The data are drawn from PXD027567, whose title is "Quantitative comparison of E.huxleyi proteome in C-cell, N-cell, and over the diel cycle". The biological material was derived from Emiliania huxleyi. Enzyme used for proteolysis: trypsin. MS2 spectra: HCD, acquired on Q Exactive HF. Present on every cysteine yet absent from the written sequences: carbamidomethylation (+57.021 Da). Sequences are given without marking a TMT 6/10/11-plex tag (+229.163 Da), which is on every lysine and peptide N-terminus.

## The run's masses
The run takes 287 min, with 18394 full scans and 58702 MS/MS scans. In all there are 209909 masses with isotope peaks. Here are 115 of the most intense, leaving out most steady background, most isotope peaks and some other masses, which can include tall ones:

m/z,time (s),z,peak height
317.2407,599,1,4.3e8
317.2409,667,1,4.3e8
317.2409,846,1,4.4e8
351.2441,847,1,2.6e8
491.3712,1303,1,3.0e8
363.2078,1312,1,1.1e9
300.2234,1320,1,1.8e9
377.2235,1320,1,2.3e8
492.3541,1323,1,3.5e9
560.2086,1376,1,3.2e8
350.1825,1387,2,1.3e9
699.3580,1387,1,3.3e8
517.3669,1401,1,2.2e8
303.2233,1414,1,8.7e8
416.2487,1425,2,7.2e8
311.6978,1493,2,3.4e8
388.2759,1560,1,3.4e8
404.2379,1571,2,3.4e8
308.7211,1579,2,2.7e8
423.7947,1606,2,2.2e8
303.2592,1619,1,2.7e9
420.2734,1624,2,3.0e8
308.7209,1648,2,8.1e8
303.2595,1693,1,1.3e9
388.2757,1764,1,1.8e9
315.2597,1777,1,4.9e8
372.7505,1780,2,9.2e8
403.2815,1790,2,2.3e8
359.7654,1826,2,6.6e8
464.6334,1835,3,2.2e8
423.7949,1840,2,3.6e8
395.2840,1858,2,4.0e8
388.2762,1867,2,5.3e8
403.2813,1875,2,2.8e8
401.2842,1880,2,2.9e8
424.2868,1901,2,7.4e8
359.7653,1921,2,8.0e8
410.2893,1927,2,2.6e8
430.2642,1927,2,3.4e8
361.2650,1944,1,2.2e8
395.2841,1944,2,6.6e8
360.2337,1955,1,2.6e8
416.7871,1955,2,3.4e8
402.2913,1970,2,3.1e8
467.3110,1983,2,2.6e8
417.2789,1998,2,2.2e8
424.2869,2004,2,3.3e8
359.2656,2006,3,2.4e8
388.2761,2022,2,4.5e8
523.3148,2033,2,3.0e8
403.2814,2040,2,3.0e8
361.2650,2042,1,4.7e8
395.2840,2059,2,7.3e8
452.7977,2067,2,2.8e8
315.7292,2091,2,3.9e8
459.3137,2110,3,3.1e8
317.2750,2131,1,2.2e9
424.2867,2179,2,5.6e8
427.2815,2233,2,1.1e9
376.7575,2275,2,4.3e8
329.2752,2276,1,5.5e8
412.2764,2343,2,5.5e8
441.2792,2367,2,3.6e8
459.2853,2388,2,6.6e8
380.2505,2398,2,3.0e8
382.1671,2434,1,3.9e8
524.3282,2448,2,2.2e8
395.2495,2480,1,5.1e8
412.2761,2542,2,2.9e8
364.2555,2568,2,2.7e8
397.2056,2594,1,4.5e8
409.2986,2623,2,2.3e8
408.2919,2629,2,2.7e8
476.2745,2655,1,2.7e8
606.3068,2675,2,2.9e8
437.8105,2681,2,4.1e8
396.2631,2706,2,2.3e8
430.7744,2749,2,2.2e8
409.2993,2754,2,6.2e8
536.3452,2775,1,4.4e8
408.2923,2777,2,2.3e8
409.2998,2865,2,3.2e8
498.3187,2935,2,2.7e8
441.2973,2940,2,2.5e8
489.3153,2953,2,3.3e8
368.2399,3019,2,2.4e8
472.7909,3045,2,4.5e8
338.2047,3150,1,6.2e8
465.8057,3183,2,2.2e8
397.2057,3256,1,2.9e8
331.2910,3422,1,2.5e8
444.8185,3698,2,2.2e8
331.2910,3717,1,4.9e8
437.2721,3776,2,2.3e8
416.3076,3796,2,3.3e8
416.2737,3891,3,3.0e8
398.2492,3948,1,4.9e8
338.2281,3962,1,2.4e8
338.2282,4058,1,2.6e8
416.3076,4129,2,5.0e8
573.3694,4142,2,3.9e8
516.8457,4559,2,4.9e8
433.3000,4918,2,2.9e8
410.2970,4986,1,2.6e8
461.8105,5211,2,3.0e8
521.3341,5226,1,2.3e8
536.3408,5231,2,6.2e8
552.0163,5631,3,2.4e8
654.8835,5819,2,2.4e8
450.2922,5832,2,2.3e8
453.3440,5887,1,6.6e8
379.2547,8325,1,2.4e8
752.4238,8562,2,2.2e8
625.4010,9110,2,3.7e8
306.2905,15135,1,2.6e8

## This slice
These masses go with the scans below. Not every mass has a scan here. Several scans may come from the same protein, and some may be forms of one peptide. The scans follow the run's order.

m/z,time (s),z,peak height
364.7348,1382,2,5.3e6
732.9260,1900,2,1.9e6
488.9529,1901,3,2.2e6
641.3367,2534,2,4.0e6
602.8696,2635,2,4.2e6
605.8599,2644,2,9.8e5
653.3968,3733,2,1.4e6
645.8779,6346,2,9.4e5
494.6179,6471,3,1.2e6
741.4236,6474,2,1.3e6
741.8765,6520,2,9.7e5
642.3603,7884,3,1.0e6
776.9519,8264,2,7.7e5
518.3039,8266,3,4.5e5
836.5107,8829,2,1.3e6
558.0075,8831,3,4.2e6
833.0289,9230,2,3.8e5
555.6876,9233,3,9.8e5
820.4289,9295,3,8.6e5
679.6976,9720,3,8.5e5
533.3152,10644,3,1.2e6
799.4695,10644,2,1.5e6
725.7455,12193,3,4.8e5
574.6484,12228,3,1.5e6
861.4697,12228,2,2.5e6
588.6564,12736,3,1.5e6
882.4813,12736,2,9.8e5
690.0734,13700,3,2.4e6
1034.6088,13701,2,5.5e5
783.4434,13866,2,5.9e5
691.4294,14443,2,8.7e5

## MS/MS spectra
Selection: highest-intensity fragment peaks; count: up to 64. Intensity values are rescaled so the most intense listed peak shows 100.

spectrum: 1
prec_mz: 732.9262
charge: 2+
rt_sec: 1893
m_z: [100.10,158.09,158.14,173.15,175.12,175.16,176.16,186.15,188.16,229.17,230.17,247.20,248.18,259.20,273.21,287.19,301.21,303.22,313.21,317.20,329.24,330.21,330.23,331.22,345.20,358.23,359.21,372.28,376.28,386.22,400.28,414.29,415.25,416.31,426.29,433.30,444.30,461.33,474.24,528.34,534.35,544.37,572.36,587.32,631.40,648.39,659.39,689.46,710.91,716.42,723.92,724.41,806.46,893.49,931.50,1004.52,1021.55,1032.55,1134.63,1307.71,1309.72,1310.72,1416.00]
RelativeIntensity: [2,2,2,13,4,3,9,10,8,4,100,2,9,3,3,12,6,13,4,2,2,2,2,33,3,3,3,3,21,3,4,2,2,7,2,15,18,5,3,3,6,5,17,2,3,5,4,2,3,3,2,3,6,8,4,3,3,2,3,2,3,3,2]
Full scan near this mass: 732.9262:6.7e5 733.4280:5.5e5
Possible peptides:
1. TLQSGTNTGK | 99%
Source protein: a variant or close relative of Polyketide synthase (PKS7, R1D509)
Peak identities: {"tag ion": 230.17, "b1": 331.22, "y1": 376.28, "b2": 444.30, "b3": 572.36, "y2": 433.30, "a1": 303.22, "y7": 893.49, "a2": 416.31, "y3": 534.35, "y6": 806.46, "a3": 544.37, "y4": 648.39, "b7": 931.50, "b4": 659.39, "y8": 1021.55, "precursor-NH3 2+": 724.41, "y8-NH3": 1004.52, "a4": 631.40, "b5": 716.42, "y9": 1134.63, "b2-H2O": 426.29, "precursor-H2O 2+": 723.92, "b8": 1032.55}

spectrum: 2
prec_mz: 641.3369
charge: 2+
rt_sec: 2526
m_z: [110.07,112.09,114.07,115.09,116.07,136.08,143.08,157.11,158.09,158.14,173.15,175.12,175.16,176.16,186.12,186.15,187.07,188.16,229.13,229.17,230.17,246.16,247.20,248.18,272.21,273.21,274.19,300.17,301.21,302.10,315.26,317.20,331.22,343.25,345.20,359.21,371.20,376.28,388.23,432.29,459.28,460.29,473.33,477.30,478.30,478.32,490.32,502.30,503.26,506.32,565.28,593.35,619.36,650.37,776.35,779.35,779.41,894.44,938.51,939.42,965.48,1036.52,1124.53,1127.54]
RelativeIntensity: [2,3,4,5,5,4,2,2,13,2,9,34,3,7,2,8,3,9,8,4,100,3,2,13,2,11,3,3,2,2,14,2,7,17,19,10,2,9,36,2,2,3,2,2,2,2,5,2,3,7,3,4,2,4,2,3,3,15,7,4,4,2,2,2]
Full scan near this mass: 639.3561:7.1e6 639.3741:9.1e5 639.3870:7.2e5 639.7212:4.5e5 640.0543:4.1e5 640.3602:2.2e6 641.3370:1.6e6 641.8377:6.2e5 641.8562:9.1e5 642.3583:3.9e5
Possible peptides:
1. LYSGEDAAAR | 99%
Source protein: 4-hydroxy-tetrahydrodipicolinate synthase (EHUX00137_LOCUS43118, A0A7S3TTA2)
Peak identities: {"tag ion": 230.17, "y4": 388.23, "y1": 175.12, "b1": 343.25, "b6": 894.44, "a1": 315.26, "y1-NH3": 158.09, "y2-NH3": 229.13, "b2": 506.32, "b7": 965.48, "b3": 593.35, "imm(Y)": 136.08, "y9": 939.42, "b4": 650.37, "imm(R-NH3)": 112.09, "y5": 503.26, "y2": 246.16, "y3-NH3": 300.17, "b5": 779.41, "b8": 1036.52, "y1-H2O": 157.11, "a2": 478.32, "y4-NH3": 371.20, "int GED": 302.10, "y8": 776.35}

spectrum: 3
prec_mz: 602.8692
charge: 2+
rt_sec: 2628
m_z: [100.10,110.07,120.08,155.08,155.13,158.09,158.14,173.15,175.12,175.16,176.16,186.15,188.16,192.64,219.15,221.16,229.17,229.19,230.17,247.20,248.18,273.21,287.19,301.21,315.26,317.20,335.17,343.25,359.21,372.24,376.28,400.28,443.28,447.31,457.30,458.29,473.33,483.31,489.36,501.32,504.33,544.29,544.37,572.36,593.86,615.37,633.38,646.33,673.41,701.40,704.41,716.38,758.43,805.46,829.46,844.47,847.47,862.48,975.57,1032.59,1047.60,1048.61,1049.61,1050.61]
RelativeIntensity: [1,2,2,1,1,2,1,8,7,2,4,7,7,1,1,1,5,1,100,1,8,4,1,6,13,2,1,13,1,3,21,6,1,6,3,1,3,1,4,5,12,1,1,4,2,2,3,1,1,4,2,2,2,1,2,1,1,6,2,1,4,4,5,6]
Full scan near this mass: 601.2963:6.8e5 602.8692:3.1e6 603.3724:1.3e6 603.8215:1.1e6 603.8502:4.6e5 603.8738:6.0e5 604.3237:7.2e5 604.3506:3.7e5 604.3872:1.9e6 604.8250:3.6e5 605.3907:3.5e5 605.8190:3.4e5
Possible peptides:
1. IGTAEGAK | 99%
Source protein: a variant or close relative of Polyketide synthase (PKS7, R1D509)
Peak identities: {"tag ion": 230.17, "y1": 376.28, "a1": 315.26, "b1": 343.25, "y3": 504.33, "y7": 862.48, "b2": 400.28, "y2": 447.31, "b3": 501.32, "b5": 701.40, "b4": 572.36, "a3": 473.33, "y4": 633.38, "y5": 704.41, "b6": 758.43, "precursor-H2O 2+": 593.86, "b7": 829.46, "y4-H2O": 615.37, "a4": 544.37, "a5": 673.41, "y6": 805.46, "b3-H2O": 483.31, "y7-H2O": 844.47}

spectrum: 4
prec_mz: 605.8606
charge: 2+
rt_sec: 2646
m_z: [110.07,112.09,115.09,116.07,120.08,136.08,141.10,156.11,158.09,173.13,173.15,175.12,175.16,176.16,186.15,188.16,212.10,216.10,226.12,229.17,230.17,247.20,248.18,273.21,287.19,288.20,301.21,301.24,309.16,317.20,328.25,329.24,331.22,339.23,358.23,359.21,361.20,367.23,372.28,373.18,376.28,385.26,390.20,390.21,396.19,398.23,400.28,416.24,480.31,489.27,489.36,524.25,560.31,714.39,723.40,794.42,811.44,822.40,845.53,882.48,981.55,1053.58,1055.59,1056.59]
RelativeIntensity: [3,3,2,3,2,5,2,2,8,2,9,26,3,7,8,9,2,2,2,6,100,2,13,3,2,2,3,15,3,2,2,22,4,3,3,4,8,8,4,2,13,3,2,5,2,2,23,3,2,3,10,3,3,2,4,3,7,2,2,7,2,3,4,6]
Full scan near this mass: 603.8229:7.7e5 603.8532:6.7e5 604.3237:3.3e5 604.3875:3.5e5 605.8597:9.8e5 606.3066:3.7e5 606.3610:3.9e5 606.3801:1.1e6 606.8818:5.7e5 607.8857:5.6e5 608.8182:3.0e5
Possible peptides:
1. VAPPNSQLR | 99%
Source protein: a variant or close relative of Polyketide synthase (PKS7, R1D509)
Peak identities: {"tag ion": 230.17, "y1": 175.12, "b2": 400.28, "b1": 329.24, "a1": 301.24, "y1-NH3": 158.09, "y7": 811.44, "y8": 882.48, "a2": 372.28, "int PPN": 309.16, "imm(R-NH3)": 112.09, "y7-NH3": 794.42, "int PPNSQ": 524.25, "int PPNS": 396.19, "y6": 714.39, "y2": 288.20}

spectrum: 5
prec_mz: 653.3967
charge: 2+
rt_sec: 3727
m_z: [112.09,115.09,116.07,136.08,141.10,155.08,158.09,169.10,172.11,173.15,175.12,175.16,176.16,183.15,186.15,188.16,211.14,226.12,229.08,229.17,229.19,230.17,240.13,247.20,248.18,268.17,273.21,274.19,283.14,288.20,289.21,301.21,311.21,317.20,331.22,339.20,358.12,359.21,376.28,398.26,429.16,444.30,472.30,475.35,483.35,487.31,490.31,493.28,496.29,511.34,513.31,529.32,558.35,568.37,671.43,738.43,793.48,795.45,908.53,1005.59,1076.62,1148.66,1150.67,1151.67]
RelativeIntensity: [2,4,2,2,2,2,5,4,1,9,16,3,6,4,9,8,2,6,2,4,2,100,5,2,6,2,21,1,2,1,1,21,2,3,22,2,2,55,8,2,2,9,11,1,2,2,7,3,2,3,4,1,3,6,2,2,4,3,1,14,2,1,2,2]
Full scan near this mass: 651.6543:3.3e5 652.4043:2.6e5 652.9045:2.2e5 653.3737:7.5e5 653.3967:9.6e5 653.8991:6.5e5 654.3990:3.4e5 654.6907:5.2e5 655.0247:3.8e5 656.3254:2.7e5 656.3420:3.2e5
Possible peptides:
1. APLGPQPAAVR | 95%
Source protein: Polyketide synthase (PKS7, R1D509)
Peak identities: {"tag ion": 230.17, "b1": 301.21, "a1": 273.21, "y1": 175.12, "y10": 1005.59, "b4": 568.37, "int PAA": 240.13, "y1-NH3": 158.09, "b6": 793.48, "y5": 513.31, "b3": 511.34, "y8": 795.45, "int PLGPQ": 493.28, "y5-NH3": 496.29, "int GPQ": 283.14, "b2": 398.26, "int PLG": 268.17, "int PAAV": 339.20, "y7": 738.43, "a3": 483.35, "imm(R-NH3)": 112.09, "y9": 908.53, "y2": 274.19}

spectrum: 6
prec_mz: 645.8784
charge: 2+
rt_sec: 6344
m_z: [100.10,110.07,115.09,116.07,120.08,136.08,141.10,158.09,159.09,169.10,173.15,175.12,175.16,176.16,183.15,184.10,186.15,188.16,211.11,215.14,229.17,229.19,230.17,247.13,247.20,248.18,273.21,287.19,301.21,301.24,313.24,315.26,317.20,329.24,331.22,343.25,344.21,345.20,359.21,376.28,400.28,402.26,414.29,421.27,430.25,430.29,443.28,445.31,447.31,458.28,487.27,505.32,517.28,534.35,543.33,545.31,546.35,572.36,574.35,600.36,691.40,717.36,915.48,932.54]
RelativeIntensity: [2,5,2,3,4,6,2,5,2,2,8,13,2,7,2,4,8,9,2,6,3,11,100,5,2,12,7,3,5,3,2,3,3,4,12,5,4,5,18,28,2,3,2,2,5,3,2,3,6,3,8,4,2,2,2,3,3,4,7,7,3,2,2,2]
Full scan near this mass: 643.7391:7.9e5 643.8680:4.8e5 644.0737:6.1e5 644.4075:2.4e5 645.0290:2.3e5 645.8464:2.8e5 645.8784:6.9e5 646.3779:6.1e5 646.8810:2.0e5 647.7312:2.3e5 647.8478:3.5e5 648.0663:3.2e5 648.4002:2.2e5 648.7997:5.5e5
Possible peptides:
1. EAGLWEK | 99%
Source protein: Uncharacterized protein (EMIHUDRAFT_228730, R1DGH7)
Peak identities: {"tag ion": 230.17, "y1": 376.28, "b1": 359.21, "a1": 331.22, "b3": 487.27, "b4": 600.36, "b2": 430.25, "y2": 505.32, "a4": 572.36, "a2": 402.26, "y3": 691.40, "imm(W)": 159.09, "y6": 932.54, "b6": 915.48}

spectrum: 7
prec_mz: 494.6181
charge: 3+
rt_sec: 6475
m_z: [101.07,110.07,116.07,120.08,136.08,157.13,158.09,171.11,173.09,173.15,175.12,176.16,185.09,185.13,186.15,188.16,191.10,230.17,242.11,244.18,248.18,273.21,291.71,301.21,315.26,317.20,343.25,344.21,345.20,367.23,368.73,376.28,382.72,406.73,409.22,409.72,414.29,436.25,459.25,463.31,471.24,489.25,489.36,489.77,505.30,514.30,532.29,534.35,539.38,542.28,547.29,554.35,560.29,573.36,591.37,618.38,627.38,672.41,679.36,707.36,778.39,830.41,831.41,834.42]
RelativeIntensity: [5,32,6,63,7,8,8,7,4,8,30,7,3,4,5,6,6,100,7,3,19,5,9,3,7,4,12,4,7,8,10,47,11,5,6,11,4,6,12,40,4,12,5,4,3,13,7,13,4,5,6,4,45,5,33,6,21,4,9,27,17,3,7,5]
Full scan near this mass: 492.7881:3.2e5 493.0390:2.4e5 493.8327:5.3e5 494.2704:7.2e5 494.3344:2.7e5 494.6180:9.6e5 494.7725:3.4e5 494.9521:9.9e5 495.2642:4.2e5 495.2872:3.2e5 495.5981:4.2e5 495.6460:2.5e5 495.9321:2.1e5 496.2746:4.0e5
Possible peptides:
1. DGSAFALGASK | 99%
Source protein: a variant or close relative of Polyketide synthase (PKS7, R1D509)
Peak identities: {"tag ion": 230.17, "imm(F)": 120.08, "y1": 376.28, "b4": 560.29, "y2": 463.31, "y4": 591.37, "b5": 707.36, "b6": 778.39, "y3": 534.35, "b3": 489.25, "a5": 679.36, "int AL-CO": 157.13, "int LG": 171.11, "b1": 345.20, "a4": 532.29, "b4-H2O": 542.28, "y4-H2O": 573.36, "y5-NH3 2+": 344.21, "int AL": 185.13, "b3-H2O": 471.24, "a1": 317.20}

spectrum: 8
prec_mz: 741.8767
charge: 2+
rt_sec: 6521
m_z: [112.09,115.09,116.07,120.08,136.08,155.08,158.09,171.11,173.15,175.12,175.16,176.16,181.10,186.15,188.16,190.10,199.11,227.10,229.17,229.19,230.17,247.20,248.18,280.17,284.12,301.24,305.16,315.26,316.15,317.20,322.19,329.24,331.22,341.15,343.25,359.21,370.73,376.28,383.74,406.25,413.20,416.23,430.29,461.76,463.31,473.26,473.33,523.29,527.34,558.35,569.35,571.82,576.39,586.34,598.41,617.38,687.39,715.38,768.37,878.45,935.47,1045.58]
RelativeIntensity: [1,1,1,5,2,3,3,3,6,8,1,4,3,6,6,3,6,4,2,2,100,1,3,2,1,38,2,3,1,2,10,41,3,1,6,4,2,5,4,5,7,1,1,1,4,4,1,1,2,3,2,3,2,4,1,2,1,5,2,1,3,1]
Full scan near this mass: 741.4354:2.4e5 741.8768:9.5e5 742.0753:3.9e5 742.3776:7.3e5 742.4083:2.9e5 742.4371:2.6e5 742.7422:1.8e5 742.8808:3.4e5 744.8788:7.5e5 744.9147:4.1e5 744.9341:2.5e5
Possible peptides:
1. EGGLEYGPEFR | 99%
Source protein: Polyketide synthase (PKS7, R1D509)
Peak identities: {"tag ion": 230.17, "y2": 322.19, "y1": 175.12, "imm(F)": 120.08, "b5": 715.38, "b1": 359.21, "b3": 473.26, "b4": 586.34, "y1-NH3": 158.09, "a4": 558.35, "a1": 331.22, "b7": 935.47, "imm(Y)": 136.08, "y2-NH3": 305.16, "y6": 768.37, "b2": 416.23, "b6": 878.45, "imm(R-NH3)": 112.09, "a5": 687.39}

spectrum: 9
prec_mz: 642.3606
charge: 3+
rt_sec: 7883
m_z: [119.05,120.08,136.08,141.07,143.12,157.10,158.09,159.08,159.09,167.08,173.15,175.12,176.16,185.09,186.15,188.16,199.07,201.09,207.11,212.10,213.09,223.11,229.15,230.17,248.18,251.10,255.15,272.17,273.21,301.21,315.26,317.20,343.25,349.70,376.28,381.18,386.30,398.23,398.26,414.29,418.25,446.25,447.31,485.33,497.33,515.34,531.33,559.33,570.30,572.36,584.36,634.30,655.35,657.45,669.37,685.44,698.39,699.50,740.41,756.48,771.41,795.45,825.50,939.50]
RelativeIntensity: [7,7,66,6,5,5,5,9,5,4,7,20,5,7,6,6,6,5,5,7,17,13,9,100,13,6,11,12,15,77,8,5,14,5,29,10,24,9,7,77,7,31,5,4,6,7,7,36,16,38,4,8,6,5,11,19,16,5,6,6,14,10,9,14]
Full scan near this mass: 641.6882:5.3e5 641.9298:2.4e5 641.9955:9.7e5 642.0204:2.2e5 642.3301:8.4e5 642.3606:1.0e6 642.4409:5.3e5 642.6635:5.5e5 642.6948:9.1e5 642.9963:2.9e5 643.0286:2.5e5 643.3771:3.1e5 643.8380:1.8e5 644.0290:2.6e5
Possible peptides:
1. LATGLASAESPPNAQLR | 99%
Source protein: a variant or close relative of Polyketide synthase (PKS7, R1D509)
Peak identities: {"tag ion": 230.17, "b2": 414.29, "b4": 572.36, "a2": 386.30, "y1": 175.12, "b5": 685.44, "y6": 698.39, "b1": 343.25, "y7": 795.45, "y7 2+": 398.23, "b7-H2O": 825.50, "a1": 315.26, "b3": 515.34, "b3-H2O": 497.33, "b6": 756.48, "y6 2+": 349.70, "y1-NH3": 158.09, "a5": 657.45}

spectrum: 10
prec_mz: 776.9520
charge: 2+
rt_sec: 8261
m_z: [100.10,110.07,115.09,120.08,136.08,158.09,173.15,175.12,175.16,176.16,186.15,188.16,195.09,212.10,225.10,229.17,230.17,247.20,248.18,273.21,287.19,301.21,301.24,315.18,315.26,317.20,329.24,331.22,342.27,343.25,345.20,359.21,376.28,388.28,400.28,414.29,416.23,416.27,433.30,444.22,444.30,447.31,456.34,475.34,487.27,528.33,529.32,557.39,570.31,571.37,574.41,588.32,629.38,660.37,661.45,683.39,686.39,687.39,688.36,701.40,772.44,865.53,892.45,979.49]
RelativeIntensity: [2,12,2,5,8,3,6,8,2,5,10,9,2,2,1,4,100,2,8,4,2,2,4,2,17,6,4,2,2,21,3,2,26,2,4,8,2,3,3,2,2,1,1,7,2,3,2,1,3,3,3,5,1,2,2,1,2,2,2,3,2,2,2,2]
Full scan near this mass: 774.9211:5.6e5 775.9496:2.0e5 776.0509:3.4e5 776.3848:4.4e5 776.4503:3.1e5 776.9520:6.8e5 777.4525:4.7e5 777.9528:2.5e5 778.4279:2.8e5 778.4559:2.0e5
Possible peptides:
1. IANCGFSVVK | 99%
Source protein: a variant or close relative of Polyketide synthase (PKS7, R1D509)
Peak identities: {"tag ion": 230.17, "y1": 376.28, "b1": 343.25, "a1": 315.26, "b2": 414.29, "y2": 475.34, "imm(F)": 120.08, "y8 2+": 570.31, "y3": 574.41, "b3": 528.33, "b6": 892.45, "y4": 661.45, "b7": 979.49, "y6": 865.53, "b4": 688.36, "a4": 660.37, "y3-NH3": 557.39}
Likely co-fragmented peptide: EGATLAYSHGFNIVEEGM(ox)R/3 at m/z 776.05, with y1 175.12, b2 416.23, b3 487.27, b4 588.32, b5 701.40, b6 772.44

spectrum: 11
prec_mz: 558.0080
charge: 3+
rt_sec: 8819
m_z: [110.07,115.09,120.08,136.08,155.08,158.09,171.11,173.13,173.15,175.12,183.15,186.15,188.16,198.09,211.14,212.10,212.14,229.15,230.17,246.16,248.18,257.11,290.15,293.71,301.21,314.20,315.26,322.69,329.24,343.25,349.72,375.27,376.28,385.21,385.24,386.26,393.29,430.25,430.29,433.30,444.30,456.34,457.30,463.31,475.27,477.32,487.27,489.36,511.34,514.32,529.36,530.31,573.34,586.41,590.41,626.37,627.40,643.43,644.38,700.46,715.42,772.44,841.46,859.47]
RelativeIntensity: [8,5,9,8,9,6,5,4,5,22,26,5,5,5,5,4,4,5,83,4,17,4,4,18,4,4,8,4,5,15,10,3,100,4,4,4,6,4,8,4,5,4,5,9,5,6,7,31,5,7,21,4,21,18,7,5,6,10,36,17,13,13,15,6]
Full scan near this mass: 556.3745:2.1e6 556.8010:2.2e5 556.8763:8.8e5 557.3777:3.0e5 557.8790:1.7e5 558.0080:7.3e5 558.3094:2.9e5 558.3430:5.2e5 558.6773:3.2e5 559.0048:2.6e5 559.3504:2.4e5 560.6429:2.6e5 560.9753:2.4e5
Possible peptides:
1. LTEAAGSLGGPIK | 99%
Source protein: a variant or close relative of Polyketide synthase (PKS7, R1D509)
Peak identities: {"y1": 376.28, "tag ion": 230.17, "b4": 644.38, "y2": 489.36, "int PI-CO": 183.15, "b3": 573.34, "y3": 586.41, "y3 2+": 293.71, "y5": 700.46, "b7-H2O": 841.46, "b1": 343.25, "b6": 772.44, "b5": 715.42, "y4": 643.43, "int GP": 155.08, "a1": 315.26, "b7": 859.47, "b2": 444.30, "int LG": 171.11, "b4-H2O": 626.37, "int PI": 211.14, "int GGP": 212.10}

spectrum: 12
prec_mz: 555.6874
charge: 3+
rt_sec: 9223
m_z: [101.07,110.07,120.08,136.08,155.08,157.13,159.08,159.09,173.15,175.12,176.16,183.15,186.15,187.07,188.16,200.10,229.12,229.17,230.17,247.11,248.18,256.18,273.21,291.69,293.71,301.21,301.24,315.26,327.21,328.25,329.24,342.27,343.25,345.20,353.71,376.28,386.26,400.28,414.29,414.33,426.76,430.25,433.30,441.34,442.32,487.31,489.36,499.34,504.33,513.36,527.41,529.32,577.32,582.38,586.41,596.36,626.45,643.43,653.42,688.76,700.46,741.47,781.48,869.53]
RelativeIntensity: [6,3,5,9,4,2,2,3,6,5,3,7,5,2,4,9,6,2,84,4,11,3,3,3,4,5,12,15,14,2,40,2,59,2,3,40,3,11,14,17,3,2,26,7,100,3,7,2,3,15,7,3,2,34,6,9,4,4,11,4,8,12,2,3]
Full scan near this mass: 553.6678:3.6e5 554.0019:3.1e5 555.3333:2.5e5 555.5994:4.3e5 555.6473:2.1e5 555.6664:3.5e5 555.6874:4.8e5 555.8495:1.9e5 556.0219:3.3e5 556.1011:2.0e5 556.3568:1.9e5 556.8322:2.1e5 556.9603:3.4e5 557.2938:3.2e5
Possible peptides:
1. LAPAAQALGGPIK | 99%
Source protein: Polyketide synthase (PKS7, R1D509)
Peak identities: {"tag ion": 230.17, "b1": 343.25, "y1": 376.28, "b4": 582.38, "a1": 315.26, "b2": 414.29, "b5": 653.42, "y5": 700.46, "y2": 489.36, "y3": 586.41, "imm(Q)": 101.07, "y3 2+": 293.71, "y4": 643.43, "b6": 781.48}
Likely co-fragmented peptide: VAILDAGAQYGK/3 at m/z 555.33, with b2 400.28, y2 433.30, b3 513.36, y3 596.36, b4 626.45, b5 741.47, b7 869.53

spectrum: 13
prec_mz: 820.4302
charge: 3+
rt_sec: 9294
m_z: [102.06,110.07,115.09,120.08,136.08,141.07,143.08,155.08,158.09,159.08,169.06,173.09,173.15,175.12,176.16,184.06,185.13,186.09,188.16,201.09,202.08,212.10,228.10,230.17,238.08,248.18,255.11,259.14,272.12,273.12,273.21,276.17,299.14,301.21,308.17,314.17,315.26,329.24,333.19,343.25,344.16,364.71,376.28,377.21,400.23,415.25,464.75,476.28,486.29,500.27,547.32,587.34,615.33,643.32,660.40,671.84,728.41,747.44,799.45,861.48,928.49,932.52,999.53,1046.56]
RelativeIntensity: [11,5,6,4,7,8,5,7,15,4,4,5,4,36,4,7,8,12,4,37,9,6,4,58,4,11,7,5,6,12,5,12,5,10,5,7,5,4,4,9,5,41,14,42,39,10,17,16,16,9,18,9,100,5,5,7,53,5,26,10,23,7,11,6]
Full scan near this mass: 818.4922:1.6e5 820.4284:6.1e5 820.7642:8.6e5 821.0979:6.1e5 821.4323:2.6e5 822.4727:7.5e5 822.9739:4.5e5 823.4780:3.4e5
Possible peptides:
1. ANAELAEAASNAANANSLAVTTR | 99%
Source protein: Uncharacterized protein (EMIHUDRAFT_467616, R1F6E5)
Peak identities: {"b4": 615.33, "tag ion": 230.17, "b5": 728.41, "y3": 377.21, "int AE": 201.09, "y1": 175.12, "b6": 799.45, "b7": 928.49, "y5": 547.32, "y4": 476.28, "b3": 486.29, "y1-NH3": 158.09, "int NA": 186.09, "int ASN": 273.12, "y2": 276.17, "b8": 999.53, "imm(E)": 102.06, "b2": 415.25, "y8": 861.48, "b1": 301.21, "int SN": 202.08, "a4": 587.34, "int AS-H2O": 141.07, "int LA": 185.13, "y9": 932.52, "int ASN-H2O": 255.11, "int AEL": 314.17, "int AEA": 272.12, "int AA-CO": 115.09, "y10": 1046.56, "y2-NH3": 259.14, "a1": 273.21, "int AASN": 344.16, "y7": 747.44, "y13-NH3 2+": 643.32, "y6": 660.40, "int AE-CO": 173.09, "int AA": 143.08, "int AS": 159.08}

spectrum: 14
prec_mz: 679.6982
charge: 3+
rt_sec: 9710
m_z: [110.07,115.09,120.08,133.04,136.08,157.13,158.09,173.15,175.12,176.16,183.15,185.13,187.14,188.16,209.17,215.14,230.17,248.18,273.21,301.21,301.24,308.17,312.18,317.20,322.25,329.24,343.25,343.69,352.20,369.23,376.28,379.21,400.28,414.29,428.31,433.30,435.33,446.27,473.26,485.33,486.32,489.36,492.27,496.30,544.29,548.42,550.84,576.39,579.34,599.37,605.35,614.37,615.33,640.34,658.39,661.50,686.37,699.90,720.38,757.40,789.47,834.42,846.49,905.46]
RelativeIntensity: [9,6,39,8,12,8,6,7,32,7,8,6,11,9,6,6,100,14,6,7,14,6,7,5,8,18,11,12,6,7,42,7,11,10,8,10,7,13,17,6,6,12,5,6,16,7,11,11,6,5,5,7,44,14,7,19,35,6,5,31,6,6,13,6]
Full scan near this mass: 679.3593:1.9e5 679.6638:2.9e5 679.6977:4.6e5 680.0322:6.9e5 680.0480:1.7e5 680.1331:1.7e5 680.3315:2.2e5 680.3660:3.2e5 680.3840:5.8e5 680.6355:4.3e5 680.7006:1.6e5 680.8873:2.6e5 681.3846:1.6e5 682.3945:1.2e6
Possible peptides:
1. AGDAAAALAADGPLM(ox)ALHR | 99%
Source protein: 4-hydroxy-tetrahydrodipicolinate synthase (EHUX00137_LOCUS43118, A0A7S3TTA2)
Peak identities: {"tag ion": 230.17, "b5": 615.33, "b6": 686.37, "y1": 175.12, "b7": 757.40, "b3": 473.26, "b4": 544.29, "y8-CH4SO": 846.49, "imm(H)": 110.07, "b1": 301.21, "y2": 312.18, "y4": 496.30, "y5-CH4SO": 579.34, "y1-NH3": 158.09, "y7-CH4SO": 789.47, "a1": 273.21}
Likely co-fragmented peptide: DFLDNAFCGQPSSPPR/3 at m/z 679.66, with y3 369.23, b2 492.27, b3 605.35, y6 640.34, b4 720.38, b5 834.42, b6 905.46

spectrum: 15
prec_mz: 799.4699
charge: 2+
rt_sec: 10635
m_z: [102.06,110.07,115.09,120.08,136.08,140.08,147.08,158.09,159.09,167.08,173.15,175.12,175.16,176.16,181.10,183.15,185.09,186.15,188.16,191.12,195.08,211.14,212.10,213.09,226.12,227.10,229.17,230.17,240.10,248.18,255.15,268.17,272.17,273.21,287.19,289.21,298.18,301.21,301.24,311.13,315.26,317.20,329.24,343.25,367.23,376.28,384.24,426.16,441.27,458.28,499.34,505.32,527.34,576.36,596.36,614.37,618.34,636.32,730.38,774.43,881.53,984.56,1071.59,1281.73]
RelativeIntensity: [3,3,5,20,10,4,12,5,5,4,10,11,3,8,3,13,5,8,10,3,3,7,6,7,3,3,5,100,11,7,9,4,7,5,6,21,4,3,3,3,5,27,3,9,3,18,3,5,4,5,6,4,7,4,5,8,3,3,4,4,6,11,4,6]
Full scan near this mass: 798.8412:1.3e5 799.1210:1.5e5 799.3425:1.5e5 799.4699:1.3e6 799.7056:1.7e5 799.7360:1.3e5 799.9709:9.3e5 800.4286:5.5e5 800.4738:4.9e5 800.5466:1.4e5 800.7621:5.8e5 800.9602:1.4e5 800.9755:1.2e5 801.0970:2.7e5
Possible peptides:
1. SPLSPLGVAFQPR | 99%
Source protein: 4-hydroxy-tetrahydrodipicolinate synthase (EHUX00137_LOCUS43118, A0A7S3TTA2)
Peak identities: {"tag ion": 230.17, "b1": 317.20, "a1": 289.21, "imm(F)": 120.08, "y1": 175.12, "y9": 984.56, "y2-NH3": 255.15, "b4": 614.37, "y2": 272.17, "b3": 527.34, "y12": 1281.73, "b7": 881.53, "a3": 499.34, "y1-NH3": 158.09, "b4-H2O": 596.36, "int PLG": 268.17, "y10": 1071.59, "int PLS": 298.18, "y7": 774.43, "int PLGV": 367.23, "y5": 618.34}

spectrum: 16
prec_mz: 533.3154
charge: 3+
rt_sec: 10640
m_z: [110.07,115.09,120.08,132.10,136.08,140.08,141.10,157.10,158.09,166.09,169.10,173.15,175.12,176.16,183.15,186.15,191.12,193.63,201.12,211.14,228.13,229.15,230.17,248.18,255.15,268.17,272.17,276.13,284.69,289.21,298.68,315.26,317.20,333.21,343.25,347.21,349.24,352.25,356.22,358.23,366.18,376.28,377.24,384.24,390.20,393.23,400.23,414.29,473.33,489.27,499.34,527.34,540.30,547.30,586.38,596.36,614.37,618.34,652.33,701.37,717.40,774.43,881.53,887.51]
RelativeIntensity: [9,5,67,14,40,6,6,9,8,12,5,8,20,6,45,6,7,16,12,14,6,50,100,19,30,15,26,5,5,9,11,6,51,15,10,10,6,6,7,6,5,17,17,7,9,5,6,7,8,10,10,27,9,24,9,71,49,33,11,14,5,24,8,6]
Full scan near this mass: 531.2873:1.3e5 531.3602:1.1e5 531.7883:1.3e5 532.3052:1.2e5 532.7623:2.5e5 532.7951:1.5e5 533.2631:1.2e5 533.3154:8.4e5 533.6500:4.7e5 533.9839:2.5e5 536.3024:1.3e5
Same neutral mass as scan 15, in a different charge state and at about the same time. The peaks in common include scan 15's b1, b3, b4, b7, y1, y2, y5 and y7.
Possible peptides:
1. SPLSPLGVAFQPR | 99%
Source protein: 4-hydroxy-tetrahydrodipicolinate synthase (EHUX00137_LOCUS43118, A0A7S3TTA2)
Peak identities: {"tag ion": 230.17, "b4-H2O": 596.36, "imm(F)": 120.08, "b1": 317.20, "b4": 614.37, "int PL-CO": 183.15, "y5": 618.34, "y2-NH3": 255.15, "b3": 527.34, "y2": 272.17, "y4": 547.30, "y7": 774.43, "y1": 175.12, "int PLG": 268.17, "int PL": 211.14, "int LS": 201.12, "a3": 499.34, "a1": 289.21, "int GV": 157.10, "a4": 586.38, "b7": 881.53, "y1-NH3": 158.09, "int GVA": 228.13, "y3": 400.23, "y8": 887.51, "int FQ": 276.13, "y6": 717.40}

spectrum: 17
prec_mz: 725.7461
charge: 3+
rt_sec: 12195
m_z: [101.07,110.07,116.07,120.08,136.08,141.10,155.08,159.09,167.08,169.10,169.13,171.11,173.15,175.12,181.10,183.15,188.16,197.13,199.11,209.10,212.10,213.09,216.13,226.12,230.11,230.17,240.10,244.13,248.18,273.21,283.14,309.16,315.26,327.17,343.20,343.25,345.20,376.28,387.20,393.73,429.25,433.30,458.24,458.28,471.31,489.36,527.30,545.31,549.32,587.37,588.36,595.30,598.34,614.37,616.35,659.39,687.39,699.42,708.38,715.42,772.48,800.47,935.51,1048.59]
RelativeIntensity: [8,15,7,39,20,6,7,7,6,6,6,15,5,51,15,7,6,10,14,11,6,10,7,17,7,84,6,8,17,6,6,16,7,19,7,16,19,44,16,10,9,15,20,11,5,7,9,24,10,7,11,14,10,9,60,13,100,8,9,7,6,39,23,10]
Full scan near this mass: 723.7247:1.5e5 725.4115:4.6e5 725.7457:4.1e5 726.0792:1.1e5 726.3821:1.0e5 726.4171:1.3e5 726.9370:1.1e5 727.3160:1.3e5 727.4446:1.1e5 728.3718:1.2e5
Possible peptides:
1. DLSAALPTQLGGLLHAPDR picked at isotope +1 | 99%
Source protein: a variant or close relative of Polyketide synthase (PKS7, R1D509)
Peak identities: {"b5": 687.39, "tag ion": 230.17, "b4": 616.35, "y1": 175.12, "b6": 800.47, "b3": 545.31, "y9": 935.51, "y4": 458.24, "int PTQ": 327.17, "b1": 345.20, "y3": 387.20, "int PTQ-H2O": 309.16, "imm(H)": 110.07, "int LG": 171.11, "int PT-H2O": 181.10, "int PT": 199.11, "y5": 595.30, "a5": 659.39, "int HA": 209.10, "b2": 458.28, "a4": 588.36, "y10": 1048.59, "int PD": 213.09, "b4-H2O": 598.34, "y6": 708.38, "b3-H2O": 527.30, "imm(Q)": 101.07, "int TQL": 343.20, "int TQ": 230.11, "int TQ-H2O": 212.10, "int AP": 169.10, "int AP-CO": 141.10, "a6": 772.48}

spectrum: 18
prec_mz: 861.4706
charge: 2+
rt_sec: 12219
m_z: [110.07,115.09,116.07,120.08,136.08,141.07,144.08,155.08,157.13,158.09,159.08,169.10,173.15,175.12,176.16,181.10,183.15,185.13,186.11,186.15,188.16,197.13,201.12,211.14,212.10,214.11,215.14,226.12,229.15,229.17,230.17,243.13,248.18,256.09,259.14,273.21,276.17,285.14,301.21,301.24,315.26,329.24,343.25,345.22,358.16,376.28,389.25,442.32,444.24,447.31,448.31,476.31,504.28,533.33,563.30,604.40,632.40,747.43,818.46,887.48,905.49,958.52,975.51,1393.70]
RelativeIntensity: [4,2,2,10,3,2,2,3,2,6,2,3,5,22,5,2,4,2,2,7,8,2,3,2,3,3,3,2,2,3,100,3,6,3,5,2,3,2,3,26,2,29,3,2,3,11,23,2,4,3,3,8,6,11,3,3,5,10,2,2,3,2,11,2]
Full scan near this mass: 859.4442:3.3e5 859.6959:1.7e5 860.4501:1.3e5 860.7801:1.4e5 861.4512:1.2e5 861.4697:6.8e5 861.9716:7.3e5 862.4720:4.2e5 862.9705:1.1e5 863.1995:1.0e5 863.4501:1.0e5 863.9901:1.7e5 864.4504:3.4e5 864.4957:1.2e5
Possible peptides:
1. VFGVDASALEDITR | 99%
Source protein: 4-hydroxy-tetrahydrodipicolinate synthase (EHUX00137_LOCUS43118, A0A7S3TTA2)
Peak identities: {"tag ion": 230.17, "b1": 329.24, "a1": 301.24, "y3": 389.25, "y1": 175.12, "b3": 533.33, "y9": 975.51, "imm(F)": 120.08, "b5": 747.43, "b2": 476.31, "y1-NH3": 158.09, "y4": 504.28, "b4": 632.40, "y2-NH3": 259.14, "a4": 604.40, "a2": 448.31, "b7": 905.49, "y2": 276.17, "int IT": 215.14, "int LE": 243.13, "int LED": 358.16, "b6": 818.46, "b8-H2O": 958.52, "int AS": 159.08, "int AL-CO": 157.13, "b7-H2O": 887.48, "int AS-H2O": 141.07, "int IT-H2O": 197.13, "y13": 1393.70, "int AL": 185.13}

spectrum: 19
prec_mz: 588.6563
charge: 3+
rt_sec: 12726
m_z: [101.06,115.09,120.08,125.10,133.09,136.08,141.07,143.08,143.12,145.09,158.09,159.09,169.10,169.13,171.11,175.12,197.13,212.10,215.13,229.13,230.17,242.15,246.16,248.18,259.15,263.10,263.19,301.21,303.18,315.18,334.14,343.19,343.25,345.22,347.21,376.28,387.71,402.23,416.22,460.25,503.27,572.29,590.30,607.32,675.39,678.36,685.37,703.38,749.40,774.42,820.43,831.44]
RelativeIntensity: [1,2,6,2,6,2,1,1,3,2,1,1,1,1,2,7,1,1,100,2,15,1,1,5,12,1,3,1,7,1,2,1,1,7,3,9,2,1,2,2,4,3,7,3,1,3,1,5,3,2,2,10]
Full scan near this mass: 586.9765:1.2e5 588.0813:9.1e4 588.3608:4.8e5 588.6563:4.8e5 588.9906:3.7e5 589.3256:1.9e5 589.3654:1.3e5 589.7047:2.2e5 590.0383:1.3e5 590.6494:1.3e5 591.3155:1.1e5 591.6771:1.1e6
Possible peptides:
1. ASDSLAGLAAAFDVAR | 99%
Source protein: a variant or close relative of Polyketide synthase (PKS7, R1D509)
Peak identities: {"tag ion": 230.17, "b7": 831.44, "y3": 345.22, "b4": 590.30, "y1": 175.12, "imm(F)": 120.08, "b5": 703.38, "b3": 503.27, "y5": 607.32, "b4-H2O": 572.29, "y6": 678.36, "y7": 749.40, "y2-NH3": 229.13, "y4": 460.25, "int AFD": 334.14, "y8": 820.43, "b6": 774.42, "y1-NH3": 158.09, "int LAG": 242.15, "y2": 246.16, "b5-H2O": 685.37, "a5": 675.39, "b1": 301.21}

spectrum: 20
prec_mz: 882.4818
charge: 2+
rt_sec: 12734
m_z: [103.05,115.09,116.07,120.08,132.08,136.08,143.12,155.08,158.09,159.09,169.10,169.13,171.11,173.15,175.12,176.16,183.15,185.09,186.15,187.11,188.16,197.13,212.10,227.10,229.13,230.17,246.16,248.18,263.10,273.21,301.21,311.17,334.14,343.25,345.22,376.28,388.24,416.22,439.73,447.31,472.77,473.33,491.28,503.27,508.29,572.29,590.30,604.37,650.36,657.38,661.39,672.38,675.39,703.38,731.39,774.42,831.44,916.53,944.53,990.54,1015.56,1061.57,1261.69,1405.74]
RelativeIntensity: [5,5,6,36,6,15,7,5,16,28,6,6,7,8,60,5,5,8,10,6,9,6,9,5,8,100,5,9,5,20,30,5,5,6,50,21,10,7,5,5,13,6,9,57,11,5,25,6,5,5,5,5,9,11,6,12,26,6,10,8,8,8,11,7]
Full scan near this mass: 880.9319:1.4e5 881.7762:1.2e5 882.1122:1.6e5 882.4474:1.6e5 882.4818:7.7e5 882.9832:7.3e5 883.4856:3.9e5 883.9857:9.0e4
Same neutral mass as scan 19, in a different charge state and at about the same time. Shared peaks include scan 19's b3, b4, b5, b6, b7, y1, y2 and y3.
Possible peptides:
1. ASDSLAGLAAAFDVAR | 99%
Source protein: a variant or close relative of Polyketide synthase (PKS7, R1D509)
Peak identities: {"tag ion": 230.17, "y1": 175.12, "b3": 503.27, "y3": 345.22, "imm(F)": 120.08, "b1": 301.21, "b7": 831.44, "b4": 590.30, "a1": 273.21, "y1-NH3": 158.09, "b6": 774.42, "y13": 1261.69, "b5": 703.38, "b8": 944.53, "b2": 388.24, "a5": 675.39, "y11": 1061.57, "y10": 990.54, "b9": 1015.56, "y2-NH3": 229.13, "int GL": 171.11, "int GL-CO": 143.12, "y7-H2O": 731.39, "a8": 916.53, "int AFD": 334.14, "b4-H2O": 572.29, "y2": 246.16, "int FD": 263.10}

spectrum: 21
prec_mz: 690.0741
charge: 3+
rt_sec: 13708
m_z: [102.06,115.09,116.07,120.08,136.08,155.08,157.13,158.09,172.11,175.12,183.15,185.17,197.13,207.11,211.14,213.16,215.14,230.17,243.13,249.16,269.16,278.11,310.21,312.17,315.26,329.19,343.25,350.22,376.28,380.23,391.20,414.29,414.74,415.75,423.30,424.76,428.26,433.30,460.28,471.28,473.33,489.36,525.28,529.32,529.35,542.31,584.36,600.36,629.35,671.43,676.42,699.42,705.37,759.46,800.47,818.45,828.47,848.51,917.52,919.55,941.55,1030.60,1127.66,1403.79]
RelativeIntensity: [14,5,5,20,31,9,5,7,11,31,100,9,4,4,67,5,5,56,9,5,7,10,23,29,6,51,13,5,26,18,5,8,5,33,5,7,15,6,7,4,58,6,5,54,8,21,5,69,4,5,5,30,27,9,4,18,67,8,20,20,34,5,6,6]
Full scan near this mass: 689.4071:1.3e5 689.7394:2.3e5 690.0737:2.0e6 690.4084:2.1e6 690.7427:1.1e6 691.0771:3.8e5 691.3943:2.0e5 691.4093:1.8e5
Possible peptides:
1. IADAVELPIVLYNVPGR | 99%
Source protein: 4-hydroxy-tetrahydrodipicolinate synthase (EHUX00137_LOCUS43118, A0A7S3TTA2)
Peak identities: {"int LP-CO": 183.15, "b4": 600.36, "int LP": 211.14, "b6": 828.47, "tag ion": 230.17, "b3": 529.32, "y3": 329.19, "b7": 941.55, "imm(Y)": 136.08, "y1": 175.12, "b5": 699.42, "y3-NH3": 312.17, "y6": 705.37, "int PIV": 310.21, "y5": 542.31, "y8": 917.52, "y7": 818.45, "y4": 428.26, "imm(E)": 102.06, "b1": 343.25, "int YN": 278.11, "int EL": 243.13, "int PG": 155.08, "int IV-CO": 185.17, "b2": 414.29, "y1-NH3": 158.09, "y10": 1127.66, "a1": 315.26, "a5": 671.43, "int IV": 213.16, "y5-NH3": 525.28, "y9": 1030.60, "int EL-CO": 215.14, "int LPIV": 423.30, "int LYN": 391.20, "a6": 800.47, "int VP": 197.13}

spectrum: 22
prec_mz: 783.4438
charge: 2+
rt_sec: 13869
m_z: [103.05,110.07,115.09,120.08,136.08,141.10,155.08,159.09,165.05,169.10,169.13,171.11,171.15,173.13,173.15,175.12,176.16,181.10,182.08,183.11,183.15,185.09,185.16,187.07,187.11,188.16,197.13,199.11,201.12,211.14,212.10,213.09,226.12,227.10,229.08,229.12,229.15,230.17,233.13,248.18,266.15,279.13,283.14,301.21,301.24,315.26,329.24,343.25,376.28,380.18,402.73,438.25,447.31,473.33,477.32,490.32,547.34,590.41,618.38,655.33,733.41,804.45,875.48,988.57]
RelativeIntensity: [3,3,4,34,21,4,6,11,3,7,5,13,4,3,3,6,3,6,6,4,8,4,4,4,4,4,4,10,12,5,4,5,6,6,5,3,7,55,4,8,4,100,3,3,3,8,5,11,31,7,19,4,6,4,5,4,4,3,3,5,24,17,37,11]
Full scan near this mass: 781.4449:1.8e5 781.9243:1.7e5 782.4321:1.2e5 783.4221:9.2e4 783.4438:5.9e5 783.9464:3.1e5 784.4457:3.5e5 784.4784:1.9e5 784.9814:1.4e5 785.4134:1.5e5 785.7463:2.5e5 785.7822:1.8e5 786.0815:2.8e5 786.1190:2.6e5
Possible peptides:
1. LFGADAALVVTPY | 99%
Source protein: 4-hydroxy-tetrahydrodipicolinate synthase (EHUX00137_LOCUS43118, A0A7S3TTA2)
Peak identities: {"y2": 279.13, "tag ion": 230.17, "b7": 875.48, "imm(F)": 120.08, "b5": 733.41, "imm(Y)": 136.08, "b6": 804.45, "int TP-CO": 171.11, "int VT": 201.12, "b8": 988.57, "b1": 343.25, "int TP": 199.11, "a1": 315.26, "y3": 380.18, "int TP-H2O": 181.10, "y1": 182.08, "b2": 490.32, "int AD": 187.07, "b3": 547.34, "int VT-H2O": 183.11, "int VT-CO": 173.13, "b4": 618.38}

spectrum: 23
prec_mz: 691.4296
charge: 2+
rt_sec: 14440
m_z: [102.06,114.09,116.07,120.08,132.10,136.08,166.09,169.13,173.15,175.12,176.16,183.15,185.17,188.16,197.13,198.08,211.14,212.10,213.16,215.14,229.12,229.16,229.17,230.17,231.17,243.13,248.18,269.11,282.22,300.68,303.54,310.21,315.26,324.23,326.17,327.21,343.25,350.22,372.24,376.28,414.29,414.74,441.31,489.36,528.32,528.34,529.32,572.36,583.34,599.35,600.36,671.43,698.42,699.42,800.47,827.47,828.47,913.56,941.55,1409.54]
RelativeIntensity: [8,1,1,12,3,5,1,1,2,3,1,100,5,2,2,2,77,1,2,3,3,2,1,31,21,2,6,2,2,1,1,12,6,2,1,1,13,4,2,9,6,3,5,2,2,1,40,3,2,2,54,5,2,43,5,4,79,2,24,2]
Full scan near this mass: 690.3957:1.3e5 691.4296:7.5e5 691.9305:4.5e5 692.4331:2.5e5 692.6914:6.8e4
Compared with scan 21, this peptide measures about 686.36 Da lighter. The peaks in common include that scan's b1, b2, b3, b4, b5, b6 and b7. Shifted by that mass: scan 21's y7 to 132.10 (y1 here), y8 to 231.17 (y2 here), y10 to 441.31 (y4 here).
Possible peptides:
1. IADAVELPIVL | 99%
Source protein: 4-hydroxy-tetrahydrodipicolinate synthase (EHUX00137_LOCUS43118, A0A7S3TTA2)
Peak identities: {"int LP-CO": 183.15, "b6": 828.47, "int LP": 211.14, "b4": 600.36, "b5": 699.42, "b3": 529.32, "tag ion": 230.17, "b7": 941.55, "y2": 231.17, "b1": 343.25, "int PIV": 310.21, "imm(E)": 102.06, "a1": 315.26, "b2": 414.29, "a6": 800.47, "y4": 441.31, "a5": 671.43, "int EL-CO": 215.14, "int VE": 229.12, "a4": 572.36, "y1": 132.10, "y2-H2O": 213.16, "int EL": 243.13, "a7": 913.56, "int LPI": 324.23, "y1-H2O": 114.09}

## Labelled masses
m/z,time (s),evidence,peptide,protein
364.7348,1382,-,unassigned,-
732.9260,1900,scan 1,TLQSGTNTGK,a variant or close relative of PKS7
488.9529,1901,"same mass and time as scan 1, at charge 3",TLQSGTNTGK,a variant or close relative of PKS7
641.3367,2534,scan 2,LYSGEDAAAR,4-hydroxy-tetrahydrodipicolinate synthase (A0A7S3TTA2)
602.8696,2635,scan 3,IGTAEGAK,a variant or close relative of PKS7
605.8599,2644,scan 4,VAPPNSQLR,a variant or close relative of PKS7
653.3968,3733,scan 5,APLGPQPAAVR,PKS7
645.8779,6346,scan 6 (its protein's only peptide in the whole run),EAGLWEK,Uncharacterized protein (R1DGH7) (rests on one peptide)
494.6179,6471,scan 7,DGSAFALGASK,a variant or close relative of PKS7
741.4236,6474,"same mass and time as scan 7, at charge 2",DGSAFALGASK,a variant or close relative of PKS7
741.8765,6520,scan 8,EGGLEYGPEFR,PKS7
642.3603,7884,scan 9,LATGLASAESPPNAQLR,a variant or close relative of PKS7
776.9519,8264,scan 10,IANCGFSVVK,a variant or close relative of PKS7
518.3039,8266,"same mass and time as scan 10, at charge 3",IANCGFSVVK,a variant or close relative of PKS7
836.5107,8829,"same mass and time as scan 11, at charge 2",LTEAAGSLGGPIK,a variant or close relative of PKS7
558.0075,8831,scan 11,LTEAAGSLGGPIK,a variant or close relative of PKS7
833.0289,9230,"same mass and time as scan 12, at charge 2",LAPAAQALGGPIK,PKS7
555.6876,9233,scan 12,LAPAAQALGGPIK,PKS7
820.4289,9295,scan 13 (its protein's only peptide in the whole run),ANAELAEAASNAANANSLAVTTR,Uncharacterized protein (R1F6E5) (rests on one peptide)
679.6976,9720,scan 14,AGDAAAALAADGPLM(ox)ALHR,4-hydroxy-tetrahydrodipicolinate synthase (A0A7S3TTA2)
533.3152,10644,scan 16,SPLSPLGVAFQPR,4-hydroxy-tetrahydrodipicolinate synthase (A0A7S3TTA2)
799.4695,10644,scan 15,SPLSPLGVAFQPR,4-hydroxy-tetrahydrodipicolinate synthase (A0A7S3TTA2)
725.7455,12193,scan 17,DLSAALPTQLGGLLHAPDR picked at isotope +1,a variant or close relative of PKS7
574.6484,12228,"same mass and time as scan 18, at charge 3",VFGVDASALEDITR,4-hydroxy-tetrahydrodipicolinate synthase (A0A7S3TTA2)
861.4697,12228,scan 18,VFGVDASALEDITR,4-hydroxy-tetrahydrodipicolinate synthase (A0A7S3TTA2)
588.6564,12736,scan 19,ASDSLAGLAAAFDVAR,a variant or close relative of PKS7
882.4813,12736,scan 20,ASDSLAGLAAAFDVAR,a variant or close relative of PKS7
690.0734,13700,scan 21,IADAVELPIVLYNVPGR,4-hydroxy-tetrahydrodipicolinate synthase (A0A7S3TTA2)
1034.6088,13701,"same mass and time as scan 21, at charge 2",IADAVELPIVLYNVPGR,4-hydroxy-tetrahydrodipicolinate synthase (A0A7S3TTA2)
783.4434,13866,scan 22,LFGADAALVVTPY,4-hydroxy-tetrahydrodipicolinate synthase (A0A7S3TTA2)
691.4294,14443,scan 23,IADAVELPIVL,4-hydroxy-tetrahydrodipicolinate synthase (A0A7S3TTA2)

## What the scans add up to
- Scans 1, 3, 4, 5, 7, 8, 9, 10, 11, 12, 17, 19 and 20: 12 peptides of Polyketide synthase (PKS7, R1D509) or of its close relatives.
- Scans 2, 14, 15, 16, 18, 21, 22 and 23: 7 peptides of 4-hydroxy-tetrahydrodipicolinate synthase (EHUX00137_LOCUS43118, A0A7S3TTA2). These scans cover residues 171-183, 199-215, 285-294, 325-343, 370-382 and 467-480 of its 508 residues.